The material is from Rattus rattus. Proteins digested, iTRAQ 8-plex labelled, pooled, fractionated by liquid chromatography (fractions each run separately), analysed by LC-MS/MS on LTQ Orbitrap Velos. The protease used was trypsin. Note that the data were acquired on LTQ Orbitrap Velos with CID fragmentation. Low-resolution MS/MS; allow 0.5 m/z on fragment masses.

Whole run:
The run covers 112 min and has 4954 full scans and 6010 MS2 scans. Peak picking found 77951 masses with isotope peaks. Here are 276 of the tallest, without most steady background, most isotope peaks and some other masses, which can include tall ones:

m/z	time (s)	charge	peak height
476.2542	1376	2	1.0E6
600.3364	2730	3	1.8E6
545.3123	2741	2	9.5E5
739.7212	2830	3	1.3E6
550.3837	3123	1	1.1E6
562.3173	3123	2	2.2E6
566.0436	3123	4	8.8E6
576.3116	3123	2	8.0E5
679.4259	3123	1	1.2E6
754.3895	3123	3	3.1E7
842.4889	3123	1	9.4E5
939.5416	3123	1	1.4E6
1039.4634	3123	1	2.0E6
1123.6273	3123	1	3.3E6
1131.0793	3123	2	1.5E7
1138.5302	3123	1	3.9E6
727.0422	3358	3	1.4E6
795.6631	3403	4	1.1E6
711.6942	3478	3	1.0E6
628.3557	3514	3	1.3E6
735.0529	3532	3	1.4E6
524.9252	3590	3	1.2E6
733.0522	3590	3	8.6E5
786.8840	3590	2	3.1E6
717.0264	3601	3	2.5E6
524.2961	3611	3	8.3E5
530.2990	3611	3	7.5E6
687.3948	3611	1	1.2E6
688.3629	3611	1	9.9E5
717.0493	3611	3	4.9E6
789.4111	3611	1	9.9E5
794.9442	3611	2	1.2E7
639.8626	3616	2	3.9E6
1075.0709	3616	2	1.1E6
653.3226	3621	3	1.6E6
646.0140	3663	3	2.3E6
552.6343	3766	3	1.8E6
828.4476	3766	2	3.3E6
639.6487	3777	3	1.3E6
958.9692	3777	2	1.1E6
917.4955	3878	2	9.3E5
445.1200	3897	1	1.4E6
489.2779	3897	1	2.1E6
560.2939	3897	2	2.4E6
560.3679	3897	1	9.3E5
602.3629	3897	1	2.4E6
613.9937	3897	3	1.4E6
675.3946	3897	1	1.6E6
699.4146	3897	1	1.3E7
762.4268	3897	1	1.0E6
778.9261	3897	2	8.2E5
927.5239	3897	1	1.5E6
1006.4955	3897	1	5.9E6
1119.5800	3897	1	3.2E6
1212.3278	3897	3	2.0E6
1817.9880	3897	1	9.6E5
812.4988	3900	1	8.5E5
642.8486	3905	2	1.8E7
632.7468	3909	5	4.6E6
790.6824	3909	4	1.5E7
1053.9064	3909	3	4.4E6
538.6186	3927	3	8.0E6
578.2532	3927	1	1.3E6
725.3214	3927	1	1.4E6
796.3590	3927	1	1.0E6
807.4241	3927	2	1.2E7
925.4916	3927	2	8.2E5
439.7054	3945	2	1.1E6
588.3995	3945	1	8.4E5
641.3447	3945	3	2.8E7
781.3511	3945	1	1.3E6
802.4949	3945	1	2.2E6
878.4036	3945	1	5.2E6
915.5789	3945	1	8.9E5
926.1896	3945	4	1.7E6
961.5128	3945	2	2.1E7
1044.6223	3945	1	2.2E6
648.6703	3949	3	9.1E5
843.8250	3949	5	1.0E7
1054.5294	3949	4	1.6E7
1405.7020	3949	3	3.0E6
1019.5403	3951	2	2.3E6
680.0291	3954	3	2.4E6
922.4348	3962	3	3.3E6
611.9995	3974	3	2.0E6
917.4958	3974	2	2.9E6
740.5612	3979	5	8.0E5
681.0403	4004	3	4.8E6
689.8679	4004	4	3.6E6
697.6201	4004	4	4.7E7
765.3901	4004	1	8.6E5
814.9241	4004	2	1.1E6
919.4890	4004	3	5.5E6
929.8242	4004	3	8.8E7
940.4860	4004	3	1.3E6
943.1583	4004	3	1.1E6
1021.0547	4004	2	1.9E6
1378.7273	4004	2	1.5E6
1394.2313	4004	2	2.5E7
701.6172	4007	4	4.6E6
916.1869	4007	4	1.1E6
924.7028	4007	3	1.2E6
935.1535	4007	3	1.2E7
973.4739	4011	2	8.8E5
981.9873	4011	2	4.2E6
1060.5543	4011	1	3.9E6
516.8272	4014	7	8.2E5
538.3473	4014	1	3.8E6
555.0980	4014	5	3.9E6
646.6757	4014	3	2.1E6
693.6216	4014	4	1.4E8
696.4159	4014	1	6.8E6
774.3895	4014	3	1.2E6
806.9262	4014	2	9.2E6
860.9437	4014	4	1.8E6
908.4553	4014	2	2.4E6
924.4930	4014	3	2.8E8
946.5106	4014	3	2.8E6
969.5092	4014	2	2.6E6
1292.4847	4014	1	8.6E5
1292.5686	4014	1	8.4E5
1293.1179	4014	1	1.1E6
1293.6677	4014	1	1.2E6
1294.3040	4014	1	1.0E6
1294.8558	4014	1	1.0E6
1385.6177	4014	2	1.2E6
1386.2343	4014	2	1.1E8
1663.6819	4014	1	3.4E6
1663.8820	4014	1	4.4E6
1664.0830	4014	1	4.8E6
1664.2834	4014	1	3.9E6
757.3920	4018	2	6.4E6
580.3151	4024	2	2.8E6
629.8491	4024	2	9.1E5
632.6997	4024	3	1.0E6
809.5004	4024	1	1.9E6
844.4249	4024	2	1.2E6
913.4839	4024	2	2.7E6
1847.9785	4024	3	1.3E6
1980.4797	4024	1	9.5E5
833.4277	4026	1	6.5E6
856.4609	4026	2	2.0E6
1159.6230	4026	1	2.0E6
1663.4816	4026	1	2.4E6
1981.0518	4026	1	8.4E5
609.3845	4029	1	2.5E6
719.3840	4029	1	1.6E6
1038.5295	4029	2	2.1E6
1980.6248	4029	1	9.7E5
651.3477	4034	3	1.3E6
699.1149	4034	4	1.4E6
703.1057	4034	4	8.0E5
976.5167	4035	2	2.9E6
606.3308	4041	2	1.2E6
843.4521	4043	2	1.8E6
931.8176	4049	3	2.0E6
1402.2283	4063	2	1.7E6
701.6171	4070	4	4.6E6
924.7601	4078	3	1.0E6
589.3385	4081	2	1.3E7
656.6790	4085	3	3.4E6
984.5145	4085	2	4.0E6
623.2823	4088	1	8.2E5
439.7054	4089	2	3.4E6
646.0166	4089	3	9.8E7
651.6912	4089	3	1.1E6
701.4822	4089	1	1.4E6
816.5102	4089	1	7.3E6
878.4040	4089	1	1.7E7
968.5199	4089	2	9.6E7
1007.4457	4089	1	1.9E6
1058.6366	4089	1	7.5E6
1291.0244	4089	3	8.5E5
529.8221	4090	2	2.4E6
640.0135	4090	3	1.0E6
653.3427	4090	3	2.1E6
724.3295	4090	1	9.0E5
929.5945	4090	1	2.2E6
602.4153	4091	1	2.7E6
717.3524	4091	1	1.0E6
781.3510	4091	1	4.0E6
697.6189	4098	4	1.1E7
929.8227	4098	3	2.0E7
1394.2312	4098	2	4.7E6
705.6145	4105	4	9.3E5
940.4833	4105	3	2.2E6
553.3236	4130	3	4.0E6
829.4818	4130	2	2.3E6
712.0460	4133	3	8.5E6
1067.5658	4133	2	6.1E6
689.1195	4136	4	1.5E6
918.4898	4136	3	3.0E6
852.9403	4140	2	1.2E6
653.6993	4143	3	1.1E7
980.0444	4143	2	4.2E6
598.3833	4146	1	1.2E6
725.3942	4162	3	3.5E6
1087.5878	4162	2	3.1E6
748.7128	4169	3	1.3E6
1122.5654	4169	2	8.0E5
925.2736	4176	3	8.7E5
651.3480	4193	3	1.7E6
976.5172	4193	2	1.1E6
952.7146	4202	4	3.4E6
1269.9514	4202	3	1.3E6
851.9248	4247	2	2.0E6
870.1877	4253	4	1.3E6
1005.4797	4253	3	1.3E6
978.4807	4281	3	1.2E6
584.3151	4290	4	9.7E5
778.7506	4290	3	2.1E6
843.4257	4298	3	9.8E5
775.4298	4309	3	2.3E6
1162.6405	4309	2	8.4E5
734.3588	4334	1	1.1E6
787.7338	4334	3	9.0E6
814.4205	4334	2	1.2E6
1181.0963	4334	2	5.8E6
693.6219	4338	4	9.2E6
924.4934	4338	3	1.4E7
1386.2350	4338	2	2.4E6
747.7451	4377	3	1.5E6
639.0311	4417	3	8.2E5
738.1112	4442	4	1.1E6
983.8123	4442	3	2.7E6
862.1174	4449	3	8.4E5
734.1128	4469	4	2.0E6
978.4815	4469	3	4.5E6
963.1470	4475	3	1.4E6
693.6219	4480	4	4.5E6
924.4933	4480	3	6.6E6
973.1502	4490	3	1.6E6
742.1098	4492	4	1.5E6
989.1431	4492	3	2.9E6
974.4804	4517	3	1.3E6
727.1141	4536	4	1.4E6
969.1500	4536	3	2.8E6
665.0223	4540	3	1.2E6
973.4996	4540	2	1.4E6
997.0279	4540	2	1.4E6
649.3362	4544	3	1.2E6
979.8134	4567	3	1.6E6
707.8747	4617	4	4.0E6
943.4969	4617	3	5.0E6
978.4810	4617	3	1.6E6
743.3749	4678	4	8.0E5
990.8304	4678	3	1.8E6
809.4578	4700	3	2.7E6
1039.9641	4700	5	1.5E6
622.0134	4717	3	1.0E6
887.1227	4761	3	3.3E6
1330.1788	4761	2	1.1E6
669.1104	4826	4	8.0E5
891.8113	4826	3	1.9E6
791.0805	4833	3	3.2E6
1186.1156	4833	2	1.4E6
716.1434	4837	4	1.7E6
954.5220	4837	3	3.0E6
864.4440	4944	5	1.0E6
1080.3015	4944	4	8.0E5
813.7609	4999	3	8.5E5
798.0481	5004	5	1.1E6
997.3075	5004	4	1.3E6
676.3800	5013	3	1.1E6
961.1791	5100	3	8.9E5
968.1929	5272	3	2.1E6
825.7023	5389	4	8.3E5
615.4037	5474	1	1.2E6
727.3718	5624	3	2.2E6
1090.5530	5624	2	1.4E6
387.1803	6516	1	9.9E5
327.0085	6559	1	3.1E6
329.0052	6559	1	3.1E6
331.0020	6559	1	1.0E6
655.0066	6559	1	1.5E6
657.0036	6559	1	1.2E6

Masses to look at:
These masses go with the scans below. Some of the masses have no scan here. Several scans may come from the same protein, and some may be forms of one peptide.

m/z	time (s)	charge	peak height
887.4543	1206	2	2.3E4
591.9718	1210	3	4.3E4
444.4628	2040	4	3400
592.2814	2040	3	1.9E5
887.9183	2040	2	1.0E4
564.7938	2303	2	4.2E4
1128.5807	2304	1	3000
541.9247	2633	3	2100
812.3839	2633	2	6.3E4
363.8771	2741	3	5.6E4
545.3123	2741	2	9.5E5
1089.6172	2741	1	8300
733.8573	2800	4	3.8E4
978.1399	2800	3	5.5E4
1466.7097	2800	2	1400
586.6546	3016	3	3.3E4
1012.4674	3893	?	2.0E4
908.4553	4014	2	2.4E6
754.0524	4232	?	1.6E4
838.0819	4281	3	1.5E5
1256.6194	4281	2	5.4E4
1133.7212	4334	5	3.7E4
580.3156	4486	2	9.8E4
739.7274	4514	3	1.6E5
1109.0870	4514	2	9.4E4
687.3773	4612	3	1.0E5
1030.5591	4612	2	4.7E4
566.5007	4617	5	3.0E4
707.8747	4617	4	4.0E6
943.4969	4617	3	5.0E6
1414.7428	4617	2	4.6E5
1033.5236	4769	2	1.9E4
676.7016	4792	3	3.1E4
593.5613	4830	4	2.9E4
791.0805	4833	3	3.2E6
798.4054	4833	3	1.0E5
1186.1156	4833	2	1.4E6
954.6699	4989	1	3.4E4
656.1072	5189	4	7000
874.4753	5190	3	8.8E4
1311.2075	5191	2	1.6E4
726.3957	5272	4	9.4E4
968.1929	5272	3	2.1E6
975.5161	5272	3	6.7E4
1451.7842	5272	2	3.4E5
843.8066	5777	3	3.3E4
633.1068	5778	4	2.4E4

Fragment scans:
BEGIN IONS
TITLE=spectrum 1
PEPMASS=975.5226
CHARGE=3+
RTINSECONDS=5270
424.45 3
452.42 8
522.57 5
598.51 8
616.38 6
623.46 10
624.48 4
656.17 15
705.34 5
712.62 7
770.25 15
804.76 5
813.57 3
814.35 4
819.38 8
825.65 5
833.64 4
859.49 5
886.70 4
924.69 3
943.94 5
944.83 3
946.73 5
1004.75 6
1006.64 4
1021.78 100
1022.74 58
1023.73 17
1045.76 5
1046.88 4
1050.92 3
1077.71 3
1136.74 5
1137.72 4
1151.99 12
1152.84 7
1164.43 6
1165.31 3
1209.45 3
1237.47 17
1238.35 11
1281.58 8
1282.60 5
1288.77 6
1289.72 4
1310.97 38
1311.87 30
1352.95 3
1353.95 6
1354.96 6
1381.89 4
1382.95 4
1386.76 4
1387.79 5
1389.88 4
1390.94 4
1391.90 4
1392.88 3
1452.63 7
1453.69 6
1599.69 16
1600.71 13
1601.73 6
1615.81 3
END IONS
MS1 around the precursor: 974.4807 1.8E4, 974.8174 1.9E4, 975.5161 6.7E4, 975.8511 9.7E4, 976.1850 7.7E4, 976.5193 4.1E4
First choice: unidentified

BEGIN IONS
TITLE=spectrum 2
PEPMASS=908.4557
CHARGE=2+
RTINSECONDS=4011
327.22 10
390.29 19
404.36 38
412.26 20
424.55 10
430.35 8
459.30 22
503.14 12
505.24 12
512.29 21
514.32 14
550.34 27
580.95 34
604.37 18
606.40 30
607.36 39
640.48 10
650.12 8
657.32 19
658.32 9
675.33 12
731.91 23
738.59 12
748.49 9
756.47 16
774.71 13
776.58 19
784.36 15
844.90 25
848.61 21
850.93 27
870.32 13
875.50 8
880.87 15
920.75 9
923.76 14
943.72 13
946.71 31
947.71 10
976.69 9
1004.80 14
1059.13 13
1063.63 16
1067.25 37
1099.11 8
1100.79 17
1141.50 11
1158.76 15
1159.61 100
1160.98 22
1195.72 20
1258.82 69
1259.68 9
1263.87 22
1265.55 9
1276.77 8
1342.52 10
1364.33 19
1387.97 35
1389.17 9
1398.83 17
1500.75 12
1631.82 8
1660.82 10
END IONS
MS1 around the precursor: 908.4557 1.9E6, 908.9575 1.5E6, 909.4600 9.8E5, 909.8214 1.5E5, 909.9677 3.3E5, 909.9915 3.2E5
First choice: no peptide assigned

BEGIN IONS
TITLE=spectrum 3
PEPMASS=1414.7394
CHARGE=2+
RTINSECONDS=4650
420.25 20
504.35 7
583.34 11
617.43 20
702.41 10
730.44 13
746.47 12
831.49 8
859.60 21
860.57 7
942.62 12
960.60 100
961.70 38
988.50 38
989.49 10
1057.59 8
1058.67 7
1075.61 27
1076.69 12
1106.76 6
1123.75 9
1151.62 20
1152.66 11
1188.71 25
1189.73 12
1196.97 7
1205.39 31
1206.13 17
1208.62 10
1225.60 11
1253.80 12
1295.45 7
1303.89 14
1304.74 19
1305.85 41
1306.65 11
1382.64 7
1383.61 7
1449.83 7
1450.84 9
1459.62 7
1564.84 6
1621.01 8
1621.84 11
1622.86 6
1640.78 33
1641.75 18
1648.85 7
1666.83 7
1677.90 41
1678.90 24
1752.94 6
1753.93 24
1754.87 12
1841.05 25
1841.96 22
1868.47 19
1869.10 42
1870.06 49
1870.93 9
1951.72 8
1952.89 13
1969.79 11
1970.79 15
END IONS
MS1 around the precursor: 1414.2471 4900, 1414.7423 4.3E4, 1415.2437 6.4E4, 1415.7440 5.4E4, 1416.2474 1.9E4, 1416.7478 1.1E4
First choice: (itraq8)-DYFEEYGK(itraq8)IDTIEIITDR - 99%
From: Heterogeneous nuclear ribonucleoproteins A2/B1 (Hnrnpa2b1, A7VJC2, Rattus norvegicus)
Explained peaks: 420.25 -> b1+, 504.35 -> y4+, 583.34 -> b2+, 617.43 -> y5+, 702.41 -> a3+, 730.44 -> b3+, 746.47 -> y6+, 831.49 -> a4+, 859.60 -> y7+ or b4+, 942.62 -> y8-H2O+, 960.60 -> y8+, 961.70 -> y8+ iso1, 988.50 -> b5+, 989.49 -> b5+ iso1, 1057.59 -> y9-H2O+, 1075.61 -> y9+, 1076.69 -> y9+ iso1, 1106.76 -> b13++, 1123.75 -> y16++, 1151.62 -> b6+, 1152.66 -> b6+ iso1, 1188.71 -> y10+, 1189.73 -> y10+ iso1, 1205.39 -> y17++, 1208.62 -> b7+, 1621.01 -> y11+, 1640.78 -> b8+, 1641.75 -> b8+ iso1, 1677.90 -> y12+, 1678.90 -> y12+ iso1, 1753.93 -> b9+, 1754.87 -> b9+ iso1, 1841.05 -> y13+, 1841.96 -> y13+ iso1, 1869.10 -> b10+, 1870.06 -> b10+ iso1

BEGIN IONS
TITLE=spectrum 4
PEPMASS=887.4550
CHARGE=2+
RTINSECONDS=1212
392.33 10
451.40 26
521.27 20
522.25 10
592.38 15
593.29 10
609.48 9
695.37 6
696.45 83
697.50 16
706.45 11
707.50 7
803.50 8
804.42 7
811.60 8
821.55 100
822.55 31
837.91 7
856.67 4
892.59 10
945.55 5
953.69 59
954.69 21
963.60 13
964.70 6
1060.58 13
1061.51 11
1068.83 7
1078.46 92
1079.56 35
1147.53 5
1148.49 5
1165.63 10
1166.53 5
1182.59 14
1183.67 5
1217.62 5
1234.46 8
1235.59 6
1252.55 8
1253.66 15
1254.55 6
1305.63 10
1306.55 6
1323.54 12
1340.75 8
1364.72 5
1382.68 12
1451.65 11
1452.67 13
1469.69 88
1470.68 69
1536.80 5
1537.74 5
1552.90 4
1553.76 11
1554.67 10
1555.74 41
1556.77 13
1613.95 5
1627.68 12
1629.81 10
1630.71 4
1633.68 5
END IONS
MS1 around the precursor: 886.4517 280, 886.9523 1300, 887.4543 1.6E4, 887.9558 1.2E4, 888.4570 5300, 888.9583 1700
First choice: (itraq8)-SEANDAADSSAK(itraq8) - 99%
From: Protein CASC3 (Casc3, Q8K3X0, Rattus norvegicus)
Explained peaks: 392.33 -> b1+, 451.40 -> y1+, 521.27 -> b2+, 592.38 -> b3+, 609.48 -> y3+, 696.45 -> y4+, 697.50 -> y4+ iso1, 706.45 -> b4+, 803.50 -> b5-H2O+, 811.60 -> y5+, 821.55 -> b5+, 822.55 -> b5+ iso1, 892.59 -> b6+, 945.55 -> b7-H2O+, 953.69 -> y7+, 954.69 -> y7+ iso1, 963.60 -> b7+, 964.70 -> b7+ iso1, 1060.58 -> b8-H2O+, 1078.46 -> b8+, 1079.56 -> b8+ iso1, 1147.53 -> b9-H2O+, 1165.63 -> b9+ or y9-NH3+, 1182.59 -> y9+, 1183.67 -> y9+ iso1, 1252.55 -> b10+, 1253.66 -> y10+, 1254.55 -> y10+ iso1, 1305.63 -> b11-H2O+, 1323.54 -> b11+, 1364.72 -> y11-H2O+, 1382.68 -> y11+

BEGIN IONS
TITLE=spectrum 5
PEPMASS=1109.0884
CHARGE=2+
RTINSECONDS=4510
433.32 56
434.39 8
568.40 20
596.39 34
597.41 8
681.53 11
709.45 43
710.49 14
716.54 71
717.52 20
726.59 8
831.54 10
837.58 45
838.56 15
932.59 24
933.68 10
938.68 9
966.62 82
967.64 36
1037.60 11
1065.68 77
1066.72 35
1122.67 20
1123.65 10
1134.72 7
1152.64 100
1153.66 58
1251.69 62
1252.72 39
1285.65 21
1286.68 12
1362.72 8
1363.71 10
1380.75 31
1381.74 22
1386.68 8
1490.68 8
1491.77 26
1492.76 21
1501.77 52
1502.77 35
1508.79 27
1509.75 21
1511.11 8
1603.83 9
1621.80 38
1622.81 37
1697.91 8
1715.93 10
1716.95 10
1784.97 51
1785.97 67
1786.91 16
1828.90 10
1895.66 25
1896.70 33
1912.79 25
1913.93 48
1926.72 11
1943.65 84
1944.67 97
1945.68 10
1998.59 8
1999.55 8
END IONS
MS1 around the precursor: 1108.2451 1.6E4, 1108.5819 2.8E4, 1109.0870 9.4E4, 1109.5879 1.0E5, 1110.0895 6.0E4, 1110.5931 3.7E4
First choice: (itraq8)-QYLQEVGYTDTILDVR - 99%
From: Striatin-3 (Strn3, P58405, Rattus norvegicus)
Explained peaks: 433.32 -> b1+, 434.39 -> b1+ iso1, 568.40 -> a2+, 596.39 -> b2+, 681.53 -> a3+, 709.45 -> b3+, 710.49 -> b3+ iso1, 716.54 -> y6+, 717.52 -> y6+ iso1, 831.54 -> y7+, 837.58 -> b4+, 838.56 -> b4+ iso1, 932.59 -> y8+, 933.68 -> y8+ iso1, 938.68 -> a5+, 966.62 -> b5+, 967.64 -> b5+ iso1, 1037.60 -> a6+, 1065.68 -> b6+, 1066.72 -> b6+ iso1, 1122.67 -> b7+, 1123.65 -> b7+ iso1, 1134.72 -> y10-H2O+, 1152.64 -> y10+, 1153.66 -> y10+ iso1, 1251.69 -> y11+, 1252.72 -> y11+ iso1, 1285.65 -> b8+, 1286.68 -> b8+ iso1, 1362.72 -> y12-H2O+, 1363.71 -> y12-NH3+, 1380.75 -> y12+, 1381.74 -> y12+ iso1, 1386.68 -> b9+, 1490.68 -> y13-H2O+, 1491.77 -> y13-NH3+, 1492.76 -> y13-NH3+ iso1, 1501.77 -> b10+, 1502.77 -> b10+ iso1, 1508.79 -> y13+, 1509.75 -> y13+ iso1, 1603.83 -> y14-H2O+, 1621.80 -> y14+, 1622.81 -> y14+ iso1, 1697.91 -> b12-H2O+, 1715.93 -> b12+, 1716.95 -> b12+ iso1, 1784.97 -> y15+, 1785.97 -> y15+ iso1, 1828.90 -> b13+

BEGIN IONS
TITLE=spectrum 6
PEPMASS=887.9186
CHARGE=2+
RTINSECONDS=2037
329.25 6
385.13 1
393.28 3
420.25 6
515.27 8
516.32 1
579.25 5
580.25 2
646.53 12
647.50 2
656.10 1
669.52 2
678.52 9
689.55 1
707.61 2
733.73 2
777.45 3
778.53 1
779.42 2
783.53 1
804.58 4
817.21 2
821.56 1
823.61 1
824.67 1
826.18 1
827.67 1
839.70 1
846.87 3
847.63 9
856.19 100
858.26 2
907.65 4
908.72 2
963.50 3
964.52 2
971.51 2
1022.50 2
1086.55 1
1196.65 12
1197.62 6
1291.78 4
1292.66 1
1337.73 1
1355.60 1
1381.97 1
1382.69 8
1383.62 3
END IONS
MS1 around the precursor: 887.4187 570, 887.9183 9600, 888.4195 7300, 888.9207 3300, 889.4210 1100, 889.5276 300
First choice: (itraq8)-DIRDYNDADM(ox)AR - 90%
From: LRP chaperone MESD (Mesd, Q5U2R7, Rattus norvegicus)
Explained peaks: 393.28 -> y3+, 420.25 -> b1+, 515.27 -> b2-H2O+, 516.32 -> b2-H2O+ iso1, 579.25 -> y5+, 580.25 -> y5+ iso1, 678.52 -> y11++, 804.58 -> b4+, 971.51 -> y8+, 1196.65 -> b7+, 1197.62 -> b7+ iso1, 1382.69 -> b9+, 1383.62 -> b9+ iso1

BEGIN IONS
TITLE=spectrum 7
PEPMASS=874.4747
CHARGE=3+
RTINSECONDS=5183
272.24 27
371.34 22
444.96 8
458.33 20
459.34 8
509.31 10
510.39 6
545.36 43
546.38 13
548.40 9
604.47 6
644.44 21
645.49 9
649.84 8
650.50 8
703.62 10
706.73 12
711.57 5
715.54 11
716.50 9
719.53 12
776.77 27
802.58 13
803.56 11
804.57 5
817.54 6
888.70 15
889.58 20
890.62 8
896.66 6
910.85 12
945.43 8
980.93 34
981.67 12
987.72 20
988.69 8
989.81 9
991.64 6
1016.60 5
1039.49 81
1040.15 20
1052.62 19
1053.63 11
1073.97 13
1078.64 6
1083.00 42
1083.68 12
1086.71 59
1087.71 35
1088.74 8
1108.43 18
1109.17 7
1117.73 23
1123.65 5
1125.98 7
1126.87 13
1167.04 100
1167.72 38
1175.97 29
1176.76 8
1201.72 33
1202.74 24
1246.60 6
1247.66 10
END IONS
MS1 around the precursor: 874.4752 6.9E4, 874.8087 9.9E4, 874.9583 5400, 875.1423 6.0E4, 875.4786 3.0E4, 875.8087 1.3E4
First choice: (itraq8)-DALVNAVVDPLSAYSSAVSSVPR - 99%
From: SEC24 homolog B, COPII coat complex component (Sec24b, A0ABK0LR69, Rattus norvegicus)
Explained peaks: 272.24 -> y2+, 371.34 -> y3+, 458.33 -> y4+, 459.34 -> y4+ iso1, 545.36 -> y5+, 546.38 -> y5+ iso1, 604.47 -> b3+, 644.44 -> y6+, 645.49 -> y6+ iso1, 703.62 -> b4+, 706.73 -> b11++, 715.54 -> y7+, 802.58 -> y8+, 817.54 -> b5+, 888.70 -> b6+, 889.58 -> y9+, 890.62 -> y9+ iso1, 910.85 -> b15++, 980.93 -> b17-H2O++, 987.72 -> b7+, 988.69 -> b7+ iso1, 989.81 -> b17++, 1039.49 -> b18++, 1052.62 -> y10+, 1053.63 -> y10+ iso1, 1083.00 -> b19++, 1086.71 -> b8+, 1087.71 -> b8+ iso1, 1123.65 -> y11+, 1167.04 -> b21-H2O++, 1175.97 -> b21++, 1201.72 -> b9+, 1202.74 -> b9+ iso1

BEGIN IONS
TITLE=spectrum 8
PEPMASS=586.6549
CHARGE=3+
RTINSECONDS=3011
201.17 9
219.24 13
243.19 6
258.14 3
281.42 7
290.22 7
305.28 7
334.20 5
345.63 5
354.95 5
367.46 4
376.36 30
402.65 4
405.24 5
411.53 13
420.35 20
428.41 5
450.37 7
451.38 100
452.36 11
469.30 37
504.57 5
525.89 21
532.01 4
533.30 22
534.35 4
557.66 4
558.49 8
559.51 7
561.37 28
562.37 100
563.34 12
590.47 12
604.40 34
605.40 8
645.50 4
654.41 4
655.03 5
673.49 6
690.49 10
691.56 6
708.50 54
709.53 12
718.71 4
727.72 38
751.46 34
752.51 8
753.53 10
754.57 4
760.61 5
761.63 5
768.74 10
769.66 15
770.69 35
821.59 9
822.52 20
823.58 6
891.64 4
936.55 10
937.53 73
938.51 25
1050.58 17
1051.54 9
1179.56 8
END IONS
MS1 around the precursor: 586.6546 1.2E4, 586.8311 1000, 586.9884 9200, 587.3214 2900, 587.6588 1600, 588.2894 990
First choice: (itraq8)-DLAM(ox)ADLEQK(itraq8) - 99%
From: TNF receptor-associated factor (Traf2, B5DFH7, Rattus norvegicus)
Explained peaks: 290.22 -> y2++, 354.95 -> y3++, 376.36 -> b4++, 411.53 -> y4++ or b5++, 420.35 -> b1+, 451.38 -> y1+, 452.36 -> y1+ iso1, 504.57 -> y6++, 525.89 -> b7++, 533.30 -> b2+, 534.35 -> b2+ iso1, 561.37 -> y2-H2O+, 562.37 -> y2-NH3+, 563.34 -> y2-NH3+ iso1, 590.47 -> b8++, 604.40 -> b3+, 605.40 -> b3+ iso1, 645.50 -> b9-H2O++, 654.41 -> b9++, 690.49 -> y3-H2O+, 708.50 -> y3+, 709.53 -> y3+ iso1, 751.46 -> b4+, 752.51 -> b4+ iso1, 821.59 -> y4+, 822.52 -> b5+, 823.58 -> b5+ iso1, 936.55 -> y5+, 937.53 -> b6+, 938.51 -> b6+ iso1, 1050.58 -> b7+, 1051.54 -> b7+ iso1, 1179.56 -> b8+

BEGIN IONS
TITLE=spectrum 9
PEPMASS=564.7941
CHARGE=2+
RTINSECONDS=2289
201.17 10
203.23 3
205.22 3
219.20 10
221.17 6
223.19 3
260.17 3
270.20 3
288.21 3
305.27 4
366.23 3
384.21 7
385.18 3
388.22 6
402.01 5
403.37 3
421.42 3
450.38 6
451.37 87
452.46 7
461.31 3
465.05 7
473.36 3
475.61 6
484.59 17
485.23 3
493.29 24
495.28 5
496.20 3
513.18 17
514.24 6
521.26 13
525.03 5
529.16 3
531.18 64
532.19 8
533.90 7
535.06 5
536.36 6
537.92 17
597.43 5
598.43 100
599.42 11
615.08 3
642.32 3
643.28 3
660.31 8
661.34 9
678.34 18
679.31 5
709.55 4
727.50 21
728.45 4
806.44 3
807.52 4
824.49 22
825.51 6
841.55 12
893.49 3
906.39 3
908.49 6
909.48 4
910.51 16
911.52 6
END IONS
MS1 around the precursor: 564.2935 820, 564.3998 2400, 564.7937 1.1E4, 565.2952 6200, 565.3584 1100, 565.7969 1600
First choice: (ac)-TGSNEFK(itraq8) - 99%
From: Aa2-050 (Q7TP72, Rattus norvegicus)
Explained peaks: 201.17 -> b2+, 260.17 -> a3+, 270.20 -> b3-H2O+, 288.21 -> b3+, 384.21 -> b4-H2O+, 451.37 -> y1+, 452.46 -> y1+ iso1, 493.29 -> y6++, 513.18 -> b5-H2O+, 531.18 -> b5+, 532.19 -> b5+ iso1, 598.43 -> y2+, 599.42 -> y2+ iso1, 660.31 -> b6-H2O+, 661.34 -> b6-NH3+, 678.34 -> b6+, 679.31 -> b6+ iso1, 709.55 -> y3-H2O+, 727.50 -> y3+, 728.45 -> y3+ iso1, 824.49 -> y4-NH3+, 825.51 -> y4-NH3+ iso1, 841.55 -> y4+, 910.51 -> y5-H2O+

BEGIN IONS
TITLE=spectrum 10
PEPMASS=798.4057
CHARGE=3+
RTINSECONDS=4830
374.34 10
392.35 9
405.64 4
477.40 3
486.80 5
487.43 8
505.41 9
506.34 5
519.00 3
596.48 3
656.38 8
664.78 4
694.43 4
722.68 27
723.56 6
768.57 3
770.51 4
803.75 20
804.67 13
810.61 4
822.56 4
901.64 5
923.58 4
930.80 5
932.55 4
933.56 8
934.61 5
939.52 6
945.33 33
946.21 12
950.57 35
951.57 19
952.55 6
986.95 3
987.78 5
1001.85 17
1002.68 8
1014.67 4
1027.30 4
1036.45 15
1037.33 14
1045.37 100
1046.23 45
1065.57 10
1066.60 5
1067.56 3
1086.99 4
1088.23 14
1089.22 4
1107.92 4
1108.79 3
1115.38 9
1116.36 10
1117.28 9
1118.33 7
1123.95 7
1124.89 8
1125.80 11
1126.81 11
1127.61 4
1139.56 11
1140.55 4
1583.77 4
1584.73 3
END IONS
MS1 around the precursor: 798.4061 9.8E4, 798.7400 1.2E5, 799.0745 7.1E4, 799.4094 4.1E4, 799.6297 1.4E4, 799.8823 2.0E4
First choice: (itraq8)-SLPADILYEDQQC(cam)LVFR and a sodium ion in place of a proton (+21.982 Da), position not fixed by the fragments - 90%
From: Histidine triad nucleotide binding protein 2 (Hint2, D4AB01, Rattus norvegicus)
Explained peaks: 392.35 -> b1+, 477.40 -> a2+, 487.43 -> b2-H2O+, 505.41 -> b2+, 694.43 -> y5+, 722.68 -> b10++, 810.61 -> b5+, 822.56 -> y6+, 923.58 -> b6+, 932.55 -> y7-H2O+, 933.56 -> y7-NH3+, 934.61 -> y7-NH3+ iso1, 945.33 -> y15++, 950.57 -> y7+, 951.57 -> y7+ iso1, 1001.85 -> y16++, 1036.45 -> b15++, 1065.57 -> y8+, 1066.60 -> y8+ iso1, 1583.77 -> y12+, 1584.73 -> y12+ iso1

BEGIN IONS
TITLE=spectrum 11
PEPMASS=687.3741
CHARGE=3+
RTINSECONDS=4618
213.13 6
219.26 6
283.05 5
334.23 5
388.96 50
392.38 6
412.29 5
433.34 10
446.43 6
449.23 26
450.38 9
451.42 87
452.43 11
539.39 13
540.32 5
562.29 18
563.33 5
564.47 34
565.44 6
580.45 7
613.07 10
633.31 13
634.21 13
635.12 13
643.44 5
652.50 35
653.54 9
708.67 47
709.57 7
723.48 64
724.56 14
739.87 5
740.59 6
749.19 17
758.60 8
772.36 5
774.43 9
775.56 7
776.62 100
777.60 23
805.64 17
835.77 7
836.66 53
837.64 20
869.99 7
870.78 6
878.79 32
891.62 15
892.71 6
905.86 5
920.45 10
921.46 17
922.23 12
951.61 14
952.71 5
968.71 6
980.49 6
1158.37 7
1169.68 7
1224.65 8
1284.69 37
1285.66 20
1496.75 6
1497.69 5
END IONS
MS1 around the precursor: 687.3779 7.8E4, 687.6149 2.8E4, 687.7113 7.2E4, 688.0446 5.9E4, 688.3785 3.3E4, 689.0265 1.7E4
First choice: (itraq8)-SFLALDW(diox)DPDLK(itraq8) - 90%
From: Ubiquitin carboxyl-terminal hydrolase 15 (Usp15, Q9R085, Rattus norvegicus)
Explained peaks: 388.96 -> y4++, 392.38 -> b1+, 433.34 -> y1-H2O+, 446.43 -> y5++, 451.42 -> y1+, 452.43 -> y1+ iso1, 539.39 -> b2+, 540.32 -> b2+ iso1, 564.47 -> y2+, 565.44 -> y2+ iso1, 613.07 -> y7++, 652.50 -> b3+, 653.54 -> b3+ iso1, 723.48 -> b4+, 724.56 -> b4+ iso1, 739.87 -> b10-H2O++, 749.19 -> b10++, 758.60 -> y4-H2O+, 776.62 -> y4+, 777.60 -> y4+ iso1, 805.64 -> b11++, 836.66 -> b5+, 837.64 -> b5+ iso1, 891.62 -> y5+, 892.71 -> y5+ iso1, 951.61 -> b6+, 952.71 -> b6+ iso1, 1169.68 -> b7+, 1224.65 -> y7+, 1284.69 -> b8+, 1285.66 -> b8+ iso1, 1496.75 -> b10+, 1497.69 -> b10+ iso1

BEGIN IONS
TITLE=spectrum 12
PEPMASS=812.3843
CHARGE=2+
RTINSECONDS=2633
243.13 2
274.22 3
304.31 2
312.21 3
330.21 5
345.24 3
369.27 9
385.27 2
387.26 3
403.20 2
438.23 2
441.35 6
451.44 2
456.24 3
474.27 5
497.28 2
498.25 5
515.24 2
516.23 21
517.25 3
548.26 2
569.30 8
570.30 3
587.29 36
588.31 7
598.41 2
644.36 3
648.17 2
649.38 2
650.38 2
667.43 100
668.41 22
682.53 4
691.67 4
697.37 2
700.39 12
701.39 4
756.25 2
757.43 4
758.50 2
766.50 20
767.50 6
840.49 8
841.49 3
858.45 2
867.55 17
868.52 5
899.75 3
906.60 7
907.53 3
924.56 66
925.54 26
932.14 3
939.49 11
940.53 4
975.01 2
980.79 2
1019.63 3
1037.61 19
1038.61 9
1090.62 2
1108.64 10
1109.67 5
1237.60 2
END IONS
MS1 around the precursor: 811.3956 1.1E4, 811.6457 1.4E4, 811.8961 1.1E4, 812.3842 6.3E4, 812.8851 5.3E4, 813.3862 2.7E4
First choice: (ac)-AESGEALGTVPEHER - 99%
From: Exocyst complex component 6 (Exoc6, O54923, Rattus norvegicus)
Explained peaks: 243.13 -> b2+, 312.21 -> b3-H2O+, 330.21 -> b3+, 369.27 -> b4-H2O+, 387.26 -> b4+, 441.35 -> y3+, 498.25 -> b5-H2O+, 516.23 -> b5+, 517.25 -> b5+ iso1, 569.30 -> b6-H2O+, 587.29 -> b6+, 588.31 -> b6+ iso1, 650.38 -> y5-NH3+, 667.43 -> y5+, 668.41 -> y5+ iso1, 700.39 -> b7+, 701.39 -> b7+ iso1, 757.43 -> b8+, 758.50 -> b8+ iso1, 766.50 -> y6+, 767.50 -> y6+ iso1, 840.49 -> b9-H2O+, 841.49 -> b9-H2O+ iso1, 858.45 -> b9+, 867.55 -> y7+, 868.52 -> y7+ iso1, 906.60 -> y8-H2O+, 924.56 -> y8+, 925.54 -> y8+ iso1, 939.49 -> b10-H2O+, 1019.63 -> y9-H2O+, 1037.61 -> y9+, 1038.61 -> y9+ iso1, 1108.64 -> y10+, 1109.67 -> y10+ iso1

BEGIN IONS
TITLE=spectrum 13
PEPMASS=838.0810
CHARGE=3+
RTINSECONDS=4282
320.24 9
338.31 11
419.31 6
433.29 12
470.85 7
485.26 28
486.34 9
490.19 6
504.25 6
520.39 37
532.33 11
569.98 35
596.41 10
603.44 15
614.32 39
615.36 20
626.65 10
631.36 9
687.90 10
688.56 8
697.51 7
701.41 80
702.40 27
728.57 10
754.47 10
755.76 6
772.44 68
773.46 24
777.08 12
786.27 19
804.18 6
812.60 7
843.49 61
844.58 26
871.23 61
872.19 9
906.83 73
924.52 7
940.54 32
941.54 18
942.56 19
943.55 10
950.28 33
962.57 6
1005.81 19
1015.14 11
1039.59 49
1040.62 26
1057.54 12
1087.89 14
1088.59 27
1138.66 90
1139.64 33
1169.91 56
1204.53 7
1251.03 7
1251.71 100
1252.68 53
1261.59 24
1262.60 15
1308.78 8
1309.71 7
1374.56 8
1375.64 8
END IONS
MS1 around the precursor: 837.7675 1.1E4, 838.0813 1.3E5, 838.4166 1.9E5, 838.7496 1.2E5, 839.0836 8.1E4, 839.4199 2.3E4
First choice: (itraq8)-AGYTDQVVIGM(ox)DVAASEFYR - 99%
From: Alpha-enolase (Eno1, P04764, Rattus norvegicus)
Explained peaks: 320.24 -> y2-H2O+, 338.31 -> y2+, 433.29 -> b2+, 470.85 -> b6++, 485.26 -> y3+, 486.34 -> y3+ iso1, 520.39 -> b7++, 569.98 -> b8++, 596.41 -> b3+, 614.32 -> y4+, 615.36 -> y4+ iso1, 631.36 -> y11++, 687.90 -> y12++, 697.51 -> b4+, 701.41 -> y5+, 702.40 -> y5+ iso1, 728.57 -> b11++ or y13-H2O++, 754.47 -> y6-H2O+, 772.44 -> y6+, 773.46 -> y6+ iso1, 777.08 -> b12-H2O++, 786.27 -> b12++, 812.60 -> b5+, 843.49 -> y7+, 844.58 -> y7+ iso1, 871.23 -> b14++, 906.83 -> b15++, 924.52 -> y8-H2O+, 940.54 -> b6+, 941.54 -> b6+ iso1, 942.56 -> y8+, 943.55 -> y8+ iso1, 950.28 -> b16++, 1005.81 -> b17-H2O++, 1039.59 -> b7+, 1057.54 -> y9+, 1138.66 -> b8+, 1139.64 -> b8+ iso1, 1169.91 -> b19++, 1204.53 -> y10+, 1251.71 -> b9+, 1252.68 -> b9+ iso1, 1261.59 -> y11+, 1262.60 -> y11+ iso1, 1308.78 -> b10+, 1309.71 -> b10+ iso1, 1374.56 -> y12+

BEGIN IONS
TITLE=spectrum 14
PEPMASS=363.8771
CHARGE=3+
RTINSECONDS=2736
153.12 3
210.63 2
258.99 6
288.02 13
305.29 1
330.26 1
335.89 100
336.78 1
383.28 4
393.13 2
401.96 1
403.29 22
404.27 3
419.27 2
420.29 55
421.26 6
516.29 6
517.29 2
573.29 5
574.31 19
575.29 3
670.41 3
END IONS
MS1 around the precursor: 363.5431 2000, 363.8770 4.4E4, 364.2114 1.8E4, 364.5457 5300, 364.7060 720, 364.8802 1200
First choice: (itraq8)-DPGLDLR - 99%
From: Ester hydrolase C11orf54 homolog (Q5U2Q3, Rattus norvegicus)
Explained peaks: 210.63 -> b1++, 288.02 -> y2+ or b3++, 335.89 -> y6++, 403.29 -> y3+, 404.27 -> y3+ iso1, 420.29 -> b1+, 421.26 -> b1+ iso1, 516.29 -> y4+, 573.29 -> y5+, 574.31 -> b3+, 575.29 -> b3+ iso1, 670.41 -> y6+

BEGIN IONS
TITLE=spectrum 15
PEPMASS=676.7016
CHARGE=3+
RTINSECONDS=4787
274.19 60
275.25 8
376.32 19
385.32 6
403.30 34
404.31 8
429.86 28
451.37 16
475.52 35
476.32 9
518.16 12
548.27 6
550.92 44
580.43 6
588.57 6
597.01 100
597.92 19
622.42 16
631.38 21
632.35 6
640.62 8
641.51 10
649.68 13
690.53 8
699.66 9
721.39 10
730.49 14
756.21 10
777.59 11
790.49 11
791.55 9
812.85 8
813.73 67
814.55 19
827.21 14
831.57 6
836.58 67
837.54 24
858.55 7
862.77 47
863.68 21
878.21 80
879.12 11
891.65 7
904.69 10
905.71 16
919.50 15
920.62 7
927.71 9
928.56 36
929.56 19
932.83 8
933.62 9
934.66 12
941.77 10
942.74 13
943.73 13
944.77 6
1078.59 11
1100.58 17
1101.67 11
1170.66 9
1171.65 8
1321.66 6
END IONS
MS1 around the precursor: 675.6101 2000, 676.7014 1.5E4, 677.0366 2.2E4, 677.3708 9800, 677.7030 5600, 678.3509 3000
First choice: (itraq8)-AVFVDLEPTVIDEVR, carrying a sodium ion in place of a proton (+21.982 Da) at an undetermined site - 90%
From: Tubulin alpha-1C chain (Tuba1c, Q6AYZ1, Rattus norvegicus) (or a close relative)
Explained peaks: 274.19 -> y2+, 376.32 -> b1+, 385.32 -> y3-H2O+, 403.30 -> y3+, 404.31 -> y3+ iso1, 475.52 -> b6++ or b2+, 550.92 -> b7++, 597.01 -> y10++, 622.42 -> b3+, 631.38 -> y5+, 632.35 -> y5+ iso1, 690.53 -> b10-H2O++, 699.66 -> b10++, 721.39 -> b4+, 730.49 -> y6+, 756.21 -> b11++, 777.59 -> y13++, 813.73 -> b12++, 827.21 -> y14++, 831.57 -> y7+, 836.58 -> b5+, 837.54 -> b5+ iso1, 878.21 -> b13++, 927.71 -> b14++, 928.56 -> y8+, 929.56 -> y8+ iso1, 1100.58 -> b7+, 1101.67 -> b7+ iso1

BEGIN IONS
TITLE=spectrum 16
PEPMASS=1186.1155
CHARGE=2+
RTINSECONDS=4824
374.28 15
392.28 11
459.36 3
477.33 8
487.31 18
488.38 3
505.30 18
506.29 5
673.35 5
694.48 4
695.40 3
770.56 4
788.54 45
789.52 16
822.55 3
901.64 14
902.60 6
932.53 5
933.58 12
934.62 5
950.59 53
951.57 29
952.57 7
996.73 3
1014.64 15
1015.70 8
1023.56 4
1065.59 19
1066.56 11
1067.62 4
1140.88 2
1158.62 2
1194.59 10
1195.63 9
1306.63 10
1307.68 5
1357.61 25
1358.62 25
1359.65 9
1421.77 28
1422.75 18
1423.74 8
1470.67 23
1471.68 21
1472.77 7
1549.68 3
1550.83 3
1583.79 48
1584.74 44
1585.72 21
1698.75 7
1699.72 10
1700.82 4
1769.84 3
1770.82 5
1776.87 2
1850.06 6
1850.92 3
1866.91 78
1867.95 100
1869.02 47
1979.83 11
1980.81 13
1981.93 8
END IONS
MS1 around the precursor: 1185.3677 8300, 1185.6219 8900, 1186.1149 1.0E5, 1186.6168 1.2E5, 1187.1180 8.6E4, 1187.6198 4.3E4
Relative to scan 10, the neutral mass is about 21.98 Da lighter. Shared peaks include scan 10's b1+, b2+, y5+, y6+, y7+, y8+ and y12+. Moved by the same mass: that scan's b5+ to 788.54, b6+ to 901.64.
First choice: (itraq8)-SLPADILYEDQQC(cam)LVFR - 99%
From: Histidine triad nucleotide binding protein 2 (Hint2, D4AB01, Rattus norvegicus)
Explained peaks: 392.28 -> b1+, 477.33 -> a2+, 487.31 -> b2-H2O+, 488.38 -> b2-H2O+ iso1, 505.30 -> b2+, 506.29 -> b2+ iso1, 673.35 -> b4+, 694.48 -> y5+, 770.56 -> b5-H2O+, 788.54 -> b5+, 789.52 -> b5+ iso1, 822.55 -> y6+, 901.64 -> b6+, 902.60 -> b6+ iso1, 932.53 -> y7-H2O+, 933.58 -> y7-NH3+, 934.62 -> y7-NH3+ iso1, 950.59 -> y7+, 951.57 -> y7+ iso1, 996.73 -> b7-H2O+, 1014.64 -> b7+, 1015.70 -> b7+ iso1, 1065.59 -> y8+, 1066.56 -> y8+ iso1, 1194.59 -> y9+, 1195.63 -> y9+ iso1, 1306.63 -> b9+, 1307.68 -> b9+ iso1, 1357.61 -> y10+, 1358.62 -> y10+ iso1, 1421.77 -> b10+, 1422.75 -> b10+ iso1, 1470.67 -> y11+, 1471.68 -> y11+ iso1, 1549.68 -> b11+, 1550.83 -> b11+ iso1, 1583.79 -> y12+, 1584.74 -> y12+ iso1, 1698.75 -> y13+, 1769.84 -> y14+, 1866.91 -> y15+, 1867.95 -> y15+ iso1, 1979.83 -> y16+, 1980.81 -> y16+ iso1

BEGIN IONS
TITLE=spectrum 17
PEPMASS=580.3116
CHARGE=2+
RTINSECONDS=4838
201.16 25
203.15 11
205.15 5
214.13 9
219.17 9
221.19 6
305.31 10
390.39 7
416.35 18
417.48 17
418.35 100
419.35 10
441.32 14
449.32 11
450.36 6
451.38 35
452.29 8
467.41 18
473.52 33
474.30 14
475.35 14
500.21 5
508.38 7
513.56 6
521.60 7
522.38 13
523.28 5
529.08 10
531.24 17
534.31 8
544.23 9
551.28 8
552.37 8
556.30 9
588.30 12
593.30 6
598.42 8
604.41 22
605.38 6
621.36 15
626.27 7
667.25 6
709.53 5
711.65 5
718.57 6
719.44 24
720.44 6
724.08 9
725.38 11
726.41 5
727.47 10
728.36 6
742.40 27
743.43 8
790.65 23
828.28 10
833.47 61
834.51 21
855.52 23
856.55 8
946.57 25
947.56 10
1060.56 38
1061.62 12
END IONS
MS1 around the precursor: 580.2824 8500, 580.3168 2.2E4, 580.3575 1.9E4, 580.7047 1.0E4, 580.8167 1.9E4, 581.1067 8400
First choice: no confident match

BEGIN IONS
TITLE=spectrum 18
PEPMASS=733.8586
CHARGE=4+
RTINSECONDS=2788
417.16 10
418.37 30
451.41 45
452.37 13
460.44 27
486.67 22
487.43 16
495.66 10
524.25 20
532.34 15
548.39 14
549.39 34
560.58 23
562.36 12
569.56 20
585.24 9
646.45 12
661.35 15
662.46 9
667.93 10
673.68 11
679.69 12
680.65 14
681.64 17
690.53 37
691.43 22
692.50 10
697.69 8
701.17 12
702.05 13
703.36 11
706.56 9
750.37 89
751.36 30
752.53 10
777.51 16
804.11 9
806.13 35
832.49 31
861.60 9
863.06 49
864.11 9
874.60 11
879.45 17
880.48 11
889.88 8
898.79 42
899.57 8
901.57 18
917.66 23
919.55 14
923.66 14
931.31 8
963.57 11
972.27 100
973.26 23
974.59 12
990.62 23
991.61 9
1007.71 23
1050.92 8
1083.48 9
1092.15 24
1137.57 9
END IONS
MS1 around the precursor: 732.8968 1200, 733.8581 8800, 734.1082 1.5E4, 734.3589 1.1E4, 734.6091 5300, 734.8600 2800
First choice: (itraq8)-LNEGNSAM(ox)ANGIEK(itraq8)EPETQEM(ox) - 99%
From: Septin-9 (Sept9, B2GVB4, Rattus norvegicus)
Explained peaks: 418.37 -> b1+, 524.25 -> y4+, 532.34 -> b2+, 661.35 -> b3+, 690.53 -> b11++, 750.37 -> y6+, 751.36 -> y6+ iso1, 777.51 -> y10++, 806.13 -> y11++, 832.49 -> b5+, 863.06 -> y12++, 879.45 -> y7+, 880.48 -> y7+ iso1, 898.79 -> y13++, 901.57 -> b6-H2O+, 919.55 -> b6+, 972.27 -> y14++, 990.62 -> b7+, 991.61 -> b7+ iso1, 1007.71 -> y15++, 1092.15 -> b15++, 1137.57 -> b8+

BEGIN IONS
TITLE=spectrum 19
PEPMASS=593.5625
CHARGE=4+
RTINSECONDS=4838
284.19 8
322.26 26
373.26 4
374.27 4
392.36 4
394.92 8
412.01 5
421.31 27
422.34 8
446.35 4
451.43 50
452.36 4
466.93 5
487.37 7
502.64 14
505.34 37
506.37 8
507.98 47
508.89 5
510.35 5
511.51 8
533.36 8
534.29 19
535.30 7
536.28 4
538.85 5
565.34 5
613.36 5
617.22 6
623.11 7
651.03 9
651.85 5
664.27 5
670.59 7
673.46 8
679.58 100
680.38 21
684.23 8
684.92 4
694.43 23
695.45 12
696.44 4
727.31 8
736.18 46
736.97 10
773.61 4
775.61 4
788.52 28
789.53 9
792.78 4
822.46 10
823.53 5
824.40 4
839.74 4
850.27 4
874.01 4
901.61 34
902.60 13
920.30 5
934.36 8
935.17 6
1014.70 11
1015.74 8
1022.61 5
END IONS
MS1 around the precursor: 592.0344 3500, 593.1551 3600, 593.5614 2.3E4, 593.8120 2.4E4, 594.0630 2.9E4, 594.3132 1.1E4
Same neutral mass as scan 16, in a different charge state and at about the same time. The peaks in common include scan 16's b1+, b2+, b4+, b5+, b6+, b7+, y5+ and y6+.
First choice: (itraq8)-SLPADILYEDQQC(cam)LVFR - 99%
From: Histidine triad nucleotide binding protein 2 (Hint2, D4AB01, Rattus norvegicus)
Explained peaks: 322.26 -> y2+, 392.36 -> b1+, 394.92 -> b5++, 421.31 -> y3+, 422.34 -> y3+ iso1, 451.43 -> b6++, 487.37 -> b2-H2O+, 505.34 -> b2+, 506.37 -> b2+ iso1, 507.98 -> b7++, 533.36 -> y8++, 534.29 -> y4+, 535.30 -> y4+ iso1, 673.46 -> b4+, 679.58 -> y10++, 694.43 -> y5+, 695.45 -> y5+ iso1, 736.18 -> y11++, 775.61 -> b11++, 788.52 -> b5+, 789.53 -> b5+ iso1, 822.46 -> y6+, 823.53 -> y6+ iso1, 901.61 -> b6+, 902.60 -> b6+ iso1, 934.36 -> y15++, 1014.70 -> b7+, 1015.74 -> b7+ iso1

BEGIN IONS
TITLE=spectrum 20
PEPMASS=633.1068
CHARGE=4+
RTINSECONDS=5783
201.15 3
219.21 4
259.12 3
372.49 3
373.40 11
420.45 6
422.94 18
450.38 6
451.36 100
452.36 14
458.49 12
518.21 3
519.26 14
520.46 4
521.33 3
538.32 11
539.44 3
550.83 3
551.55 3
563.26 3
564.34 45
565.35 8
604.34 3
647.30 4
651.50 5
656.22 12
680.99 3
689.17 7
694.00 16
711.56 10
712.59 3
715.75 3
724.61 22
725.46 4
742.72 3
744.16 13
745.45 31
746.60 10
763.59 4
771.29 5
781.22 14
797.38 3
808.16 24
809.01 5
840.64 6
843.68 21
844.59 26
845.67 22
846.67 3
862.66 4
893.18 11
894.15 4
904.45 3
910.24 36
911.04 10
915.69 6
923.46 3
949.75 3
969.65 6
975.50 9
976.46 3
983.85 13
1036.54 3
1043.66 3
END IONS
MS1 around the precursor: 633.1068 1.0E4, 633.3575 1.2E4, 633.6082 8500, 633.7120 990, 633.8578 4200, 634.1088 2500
First choice: (itraq8)-DVLLVAQGEM(ox)ALEEFLK(itraq8) - 99%
From: Cytoplasmic dynein 1 heavy chain 1 (Dync1h1, P38650, Rattus norvegicus)
Explained peaks: 373.40 -> b4++, 422.94 -> b5++, 451.36 -> y1+, 452.36 -> y1+ iso1, 458.49 -> b6++, 519.26 -> b2+, 520.46 -> b2+ iso1, 550.83 -> b8++, 564.34 -> y2+, 565.35 -> y2+ iso1, 604.34 -> a3+, 711.56 -> y3+, 712.59 -> y3+ iso1, 724.61 -> b11++, 744.16 -> y10++, 745.45 -> b4+, 746.60 -> b4+ iso1, 781.22 -> b12++, 808.16 -> y11++, 840.64 -> y4+, 843.68 -> y12++, 844.59 -> b5+, 893.18 -> y13++, 910.24 -> b14++, 915.69 -> b6+, 949.75 -> y14++, 969.65 -> y5+, 983.85 -> b15++, 1043.66 -> b7+

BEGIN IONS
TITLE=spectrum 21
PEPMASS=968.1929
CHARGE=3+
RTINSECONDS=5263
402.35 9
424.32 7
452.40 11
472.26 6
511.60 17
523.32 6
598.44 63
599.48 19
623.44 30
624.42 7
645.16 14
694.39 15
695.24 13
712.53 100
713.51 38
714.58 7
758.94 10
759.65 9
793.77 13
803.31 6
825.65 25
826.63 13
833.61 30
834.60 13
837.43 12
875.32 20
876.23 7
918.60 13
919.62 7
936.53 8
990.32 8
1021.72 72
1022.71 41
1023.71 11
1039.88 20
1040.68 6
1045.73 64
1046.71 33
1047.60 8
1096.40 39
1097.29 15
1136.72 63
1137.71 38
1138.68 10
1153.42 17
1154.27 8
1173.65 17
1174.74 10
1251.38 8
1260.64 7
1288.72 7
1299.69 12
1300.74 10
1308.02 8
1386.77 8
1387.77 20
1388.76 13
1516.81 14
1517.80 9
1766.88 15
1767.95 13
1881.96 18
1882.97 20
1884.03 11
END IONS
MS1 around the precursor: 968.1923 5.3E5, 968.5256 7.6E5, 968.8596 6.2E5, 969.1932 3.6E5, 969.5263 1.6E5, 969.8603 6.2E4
First choice: (itraq8)-FGNPLLVQDVESYDPVLNPVLNR - 99%
From: Cytoplasmic dynein 1 heavy chain 1 (Dync1h1, P38650, Rattus norvegicus)
Explained peaks: 402.35 -> y3+, 424.32 -> a1+, 452.40 -> b1+, 511.60 -> y9++, 523.32 -> b7++, 598.44 -> y5+, 599.48 -> y5+ iso1, 623.44 -> b3+, 624.42 -> b3+ iso1, 645.16 -> b9++, 712.53 -> y6+, 713.51 -> y6+ iso1, 793.77 -> b12-H2O++, 825.65 -> y7+, 826.63 -> y7+ iso1, 833.61 -> b5+, 834.60 -> b5+ iso1, 875.32 -> b13-H2O++, 918.60 -> a6+, 990.32 -> b15++, 1021.72 -> y9+, 1022.71 -> y9+ iso1, 1039.88 -> b16++, 1045.73 -> b7+, 1046.71 -> b7+ iso1, 1096.40 -> b17++, 1136.72 -> y10+, 1137.71 -> y10+ iso1, 1153.42 -> b18++, 1173.65 -> b8+, 1174.74 -> b8+ iso1, 1251.38 -> b20++, 1288.72 -> b9+, 1299.69 -> y11+, 1300.74 -> y11+ iso1, 1308.02 -> b21++, 1386.77 -> y12+, 1387.77 -> b10+, 1388.76 -> b10+ iso1, 1516.81 -> b11+, 1517.80 -> b11+ iso1, 1766.88 -> b13+, 1767.95 -> b13+ iso1, 1881.96 -> b14+, 1882.97 -> b14+ iso1

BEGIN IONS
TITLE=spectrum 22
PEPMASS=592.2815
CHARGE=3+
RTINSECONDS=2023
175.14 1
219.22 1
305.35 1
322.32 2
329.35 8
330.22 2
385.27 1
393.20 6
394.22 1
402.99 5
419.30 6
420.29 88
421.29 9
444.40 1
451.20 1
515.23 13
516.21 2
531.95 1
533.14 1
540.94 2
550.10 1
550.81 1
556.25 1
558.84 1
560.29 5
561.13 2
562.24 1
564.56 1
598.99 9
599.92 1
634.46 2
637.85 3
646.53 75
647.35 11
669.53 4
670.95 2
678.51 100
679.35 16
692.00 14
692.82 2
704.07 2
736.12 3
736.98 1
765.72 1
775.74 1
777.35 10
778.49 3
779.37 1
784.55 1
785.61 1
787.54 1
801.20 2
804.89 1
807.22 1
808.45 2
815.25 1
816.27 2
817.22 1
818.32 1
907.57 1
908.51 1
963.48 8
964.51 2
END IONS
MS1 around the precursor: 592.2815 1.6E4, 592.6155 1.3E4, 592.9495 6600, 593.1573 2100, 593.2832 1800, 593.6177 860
Same neutral mass as scan 6, at another charge and at about the same time. Shared peaks include scan 6's b1+, y3+ and y11++.
First choice: (itraq8)-DIRDYNDADM(ox)AR - 99%
From: LRP chaperone MESD (Mesd, Q5U2R7, Rattus norvegicus)
Explained peaks: 393.20 -> y3+, 394.22 -> y3+ iso1, 402.99 -> b4++, 420.29 -> b1+, 421.29 -> b1+ iso1, 515.23 -> b2-H2O+, 516.21 -> b2-H2O+ iso1, 598.99 -> b7++, 669.53 -> y11-H2O++, 678.51 -> y11++, 692.00 -> b9++, 808.45 -> y7+

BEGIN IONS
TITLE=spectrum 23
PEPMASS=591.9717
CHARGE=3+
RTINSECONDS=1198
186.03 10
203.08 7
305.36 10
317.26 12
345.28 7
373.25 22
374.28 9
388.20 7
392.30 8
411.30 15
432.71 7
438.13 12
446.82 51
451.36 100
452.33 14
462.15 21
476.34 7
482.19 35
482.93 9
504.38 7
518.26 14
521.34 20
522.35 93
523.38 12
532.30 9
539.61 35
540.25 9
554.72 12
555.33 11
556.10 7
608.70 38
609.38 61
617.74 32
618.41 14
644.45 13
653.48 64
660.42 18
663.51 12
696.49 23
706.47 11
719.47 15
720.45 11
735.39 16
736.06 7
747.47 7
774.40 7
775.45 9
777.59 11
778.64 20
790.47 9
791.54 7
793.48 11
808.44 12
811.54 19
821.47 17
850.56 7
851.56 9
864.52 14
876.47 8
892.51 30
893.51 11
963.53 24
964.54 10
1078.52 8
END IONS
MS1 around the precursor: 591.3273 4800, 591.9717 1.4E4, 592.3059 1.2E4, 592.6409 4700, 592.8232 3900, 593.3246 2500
Same neutral mass as scan 4, at another charge and at about the same time. Recurring here: scan 4's b5+, b6+, b7+, b8+, y1+, y3+, y4+ and y5+.
First choice: (itraq8)-SEANDAADSSAK(itraq8) - 99%
From: Protein CASC3 (Casc3, Q8K3X0, Rattus norvegicus)
Explained peaks: 305.36 -> y3++, 392.30 -> b1+, 432.71 -> y6-H2O++, 446.82 -> b6++, 451.36 -> y1+, 452.33 -> y1+ iso1, 482.19 -> b7++, 504.38 -> y2-H2O+, 521.34 -> b2+, 522.35 -> y2+, 523.38 -> y2+ iso1, 539.61 -> b8++, 609.38 -> y3+, 617.74 -> b10-H2O++, 653.48 -> b11-H2O++, 696.49 -> y4+, 706.47 -> b4+, 793.48 -> y5-H2O+ or a5+, 811.54 -> y5+, 821.47 -> b5+, 864.52 -> y6-H2O+ or a6+, 892.51 -> b6+, 893.51 -> b6+ iso1, 963.53 -> b7+, 964.54 -> b7+ iso1, 1078.52 -> b8+

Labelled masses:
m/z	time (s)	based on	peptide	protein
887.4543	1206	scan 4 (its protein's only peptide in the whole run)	(itraq8)-SEANDAADSSAK(itraq8)	Casc3 (rests on one peptide)
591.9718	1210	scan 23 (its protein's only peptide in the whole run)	(itraq8)-SEANDAADSSAK(itraq8)	Casc3 (rests on one peptide)
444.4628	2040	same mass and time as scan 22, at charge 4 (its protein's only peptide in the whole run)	(itraq8)-DIRDYNDADM(ox)AR	Mesd (rests on one peptide)
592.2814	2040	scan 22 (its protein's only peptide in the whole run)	(itraq8)-DIRDYNDADM(ox)AR	Mesd (rests on one peptide)
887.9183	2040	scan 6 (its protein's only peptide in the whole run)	(itraq8)-DIRDYNDADM(ox)AR	Mesd (rests on one peptide)
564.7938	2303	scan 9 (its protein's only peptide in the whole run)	(ac)-TGSNEFK(itraq8)	Aa2-050 (Q7TP72) (rests on one peptide)
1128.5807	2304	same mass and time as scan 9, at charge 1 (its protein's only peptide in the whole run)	(ac)-TGSNEFK(itraq8)	Aa2-050 (Q7TP72) (rests on one peptide)
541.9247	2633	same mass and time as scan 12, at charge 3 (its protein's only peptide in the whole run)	(ac)-AESGEALGTVPEHER	Exoc6 (rests on one peptide)
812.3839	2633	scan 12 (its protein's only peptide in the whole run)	(ac)-AESGEALGTVPEHER	Exoc6 (rests on one peptide)
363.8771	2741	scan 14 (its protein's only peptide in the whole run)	(itraq8)-DPGLDLR	Ester hydrolase C11orf54 homolog (Q5U2Q3) (rests on one peptide)
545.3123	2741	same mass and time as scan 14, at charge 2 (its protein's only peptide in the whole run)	(itraq8)-DPGLDLR	Ester hydrolase C11orf54 homolog (Q5U2Q3) (rests on one peptide)
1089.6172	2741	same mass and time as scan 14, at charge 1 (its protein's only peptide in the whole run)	(itraq8)-DPGLDLR	Ester hydrolase C11orf54 homolog (Q5U2Q3) (rests on one peptide)
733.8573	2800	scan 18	(itraq8)-LNEGNSAM(ox)ANGIEK(itraq8)EPETQEM(ox)	Sept9
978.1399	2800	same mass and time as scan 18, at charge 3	(itraq8)-LNEGNSAM(ox)ANGIEK(itraq8)EPETQEM(ox)	Sept9
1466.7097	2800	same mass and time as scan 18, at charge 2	(itraq8)-LNEGNSAM(ox)ANGIEK(itraq8)EPETQEM(ox)	Sept9
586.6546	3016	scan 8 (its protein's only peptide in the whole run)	(itraq8)-DLAM(ox)ADLEQK(itraq8)	Traf2 (rests on one peptide)
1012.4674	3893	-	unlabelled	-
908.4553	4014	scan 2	unlabelled	-
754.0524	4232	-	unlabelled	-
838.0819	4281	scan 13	(itraq8)-AGYTDQVVIGM(ox)DVAASEFYR	Eno1
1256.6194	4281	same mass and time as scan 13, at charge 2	(itraq8)-AGYTDQVVIGM(ox)DVAASEFYR	Eno1
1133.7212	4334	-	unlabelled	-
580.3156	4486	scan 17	unlabelled	-
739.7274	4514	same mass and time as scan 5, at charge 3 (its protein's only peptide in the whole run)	(itraq8)-QYLQEVGYTDTILDVR	Strn3 (rests on one peptide)
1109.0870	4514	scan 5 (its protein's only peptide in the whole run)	(itraq8)-QYLQEVGYTDTILDVR	Strn3 (rests on one peptide)
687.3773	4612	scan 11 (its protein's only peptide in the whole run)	(itraq8)-SFLALDW(diox)DPDLK(itraq8)	Usp15 (rests on one peptide)
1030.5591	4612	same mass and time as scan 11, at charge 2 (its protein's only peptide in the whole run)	(itraq8)-SFLALDW(diox)DPDLK(itraq8)	Usp15 (rests on one peptide)
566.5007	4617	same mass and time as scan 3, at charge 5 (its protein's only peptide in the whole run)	(itraq8)-DYFEEYGK(itraq8)IDTIEIITDR	Hnrnpa2b1 (rests on one peptide)
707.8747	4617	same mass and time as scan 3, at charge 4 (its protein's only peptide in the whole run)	(itraq8)-DYFEEYGK(itraq8)IDTIEIITDR	Hnrnpa2b1 (rests on one peptide)
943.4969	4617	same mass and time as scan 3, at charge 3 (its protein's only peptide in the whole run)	(itraq8)-DYFEEYGK(itraq8)IDTIEIITDR	Hnrnpa2b1 (rests on one peptide)
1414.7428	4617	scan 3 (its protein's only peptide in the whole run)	(itraq8)-DYFEEYGK(itraq8)IDTIEIITDR	Hnrnpa2b1 (rests on one peptide)
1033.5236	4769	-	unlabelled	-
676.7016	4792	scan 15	(itraq8)-AVFVDLEPTVIDEVR plus a sodium ion in place of a proton (+21.982 Da), site not determined	Tuba1c (or a close relative)
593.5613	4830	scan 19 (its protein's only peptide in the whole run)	(itraq8)-SLPADILYEDQQC(cam)LVFR	Hint2 (rests on one peptide)
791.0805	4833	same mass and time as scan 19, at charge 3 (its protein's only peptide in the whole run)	(itraq8)-SLPADILYEDQQC(cam)LVFR	Hint2 (rests on one peptide)
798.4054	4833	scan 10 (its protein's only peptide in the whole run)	(itraq8)-SLPADILYEDQQC(cam)LVFR with a sodium ion in place of a proton (+21.982 Da); the site is not settled	Hint2 (rests on one peptide)
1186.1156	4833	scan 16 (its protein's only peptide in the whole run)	(itraq8)-SLPADILYEDQQC(cam)LVFR	Hint2 (rests on one peptide)
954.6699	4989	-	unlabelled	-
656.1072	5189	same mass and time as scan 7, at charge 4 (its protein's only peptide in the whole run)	(itraq8)-DALVNAVVDPLSAYSSAVSSVPR	Sec24b (rests on one peptide)
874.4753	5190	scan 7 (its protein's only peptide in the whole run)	(itraq8)-DALVNAVVDPLSAYSSAVSSVPR	Sec24b (rests on one peptide)
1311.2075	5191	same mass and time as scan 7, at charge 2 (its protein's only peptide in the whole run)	(itraq8)-DALVNAVVDPLSAYSSAVSSVPR	Sec24b (rests on one peptide)
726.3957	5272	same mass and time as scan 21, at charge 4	(itraq8)-FGNPLLVQDVESYDPVLNPVLNR	Dync1h1
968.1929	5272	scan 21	(itraq8)-FGNPLLVQDVESYDPVLNPVLNR	Dync1h1
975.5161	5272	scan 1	unlabelled	-
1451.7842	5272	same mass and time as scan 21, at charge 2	(itraq8)-FGNPLLVQDVESYDPVLNPVLNR	Dync1h1
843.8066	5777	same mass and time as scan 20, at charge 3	(itraq8)-DVLLVAQGEM(ox)ALEEFLK(itraq8)	Dync1h1
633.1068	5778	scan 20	(itraq8)-DVLLVAQGEM(ox)ALEEFLK(itraq8)	Dync1h1

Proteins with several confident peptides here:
- Scans 20 and 21: 2 peptides of Cytoplasmic dynein 1 heavy chain 1 (Dync1h1, P38650, Rattus norvegicus). These scans cover residues 1446-1462 and 3627-3649 of its 4644 residues.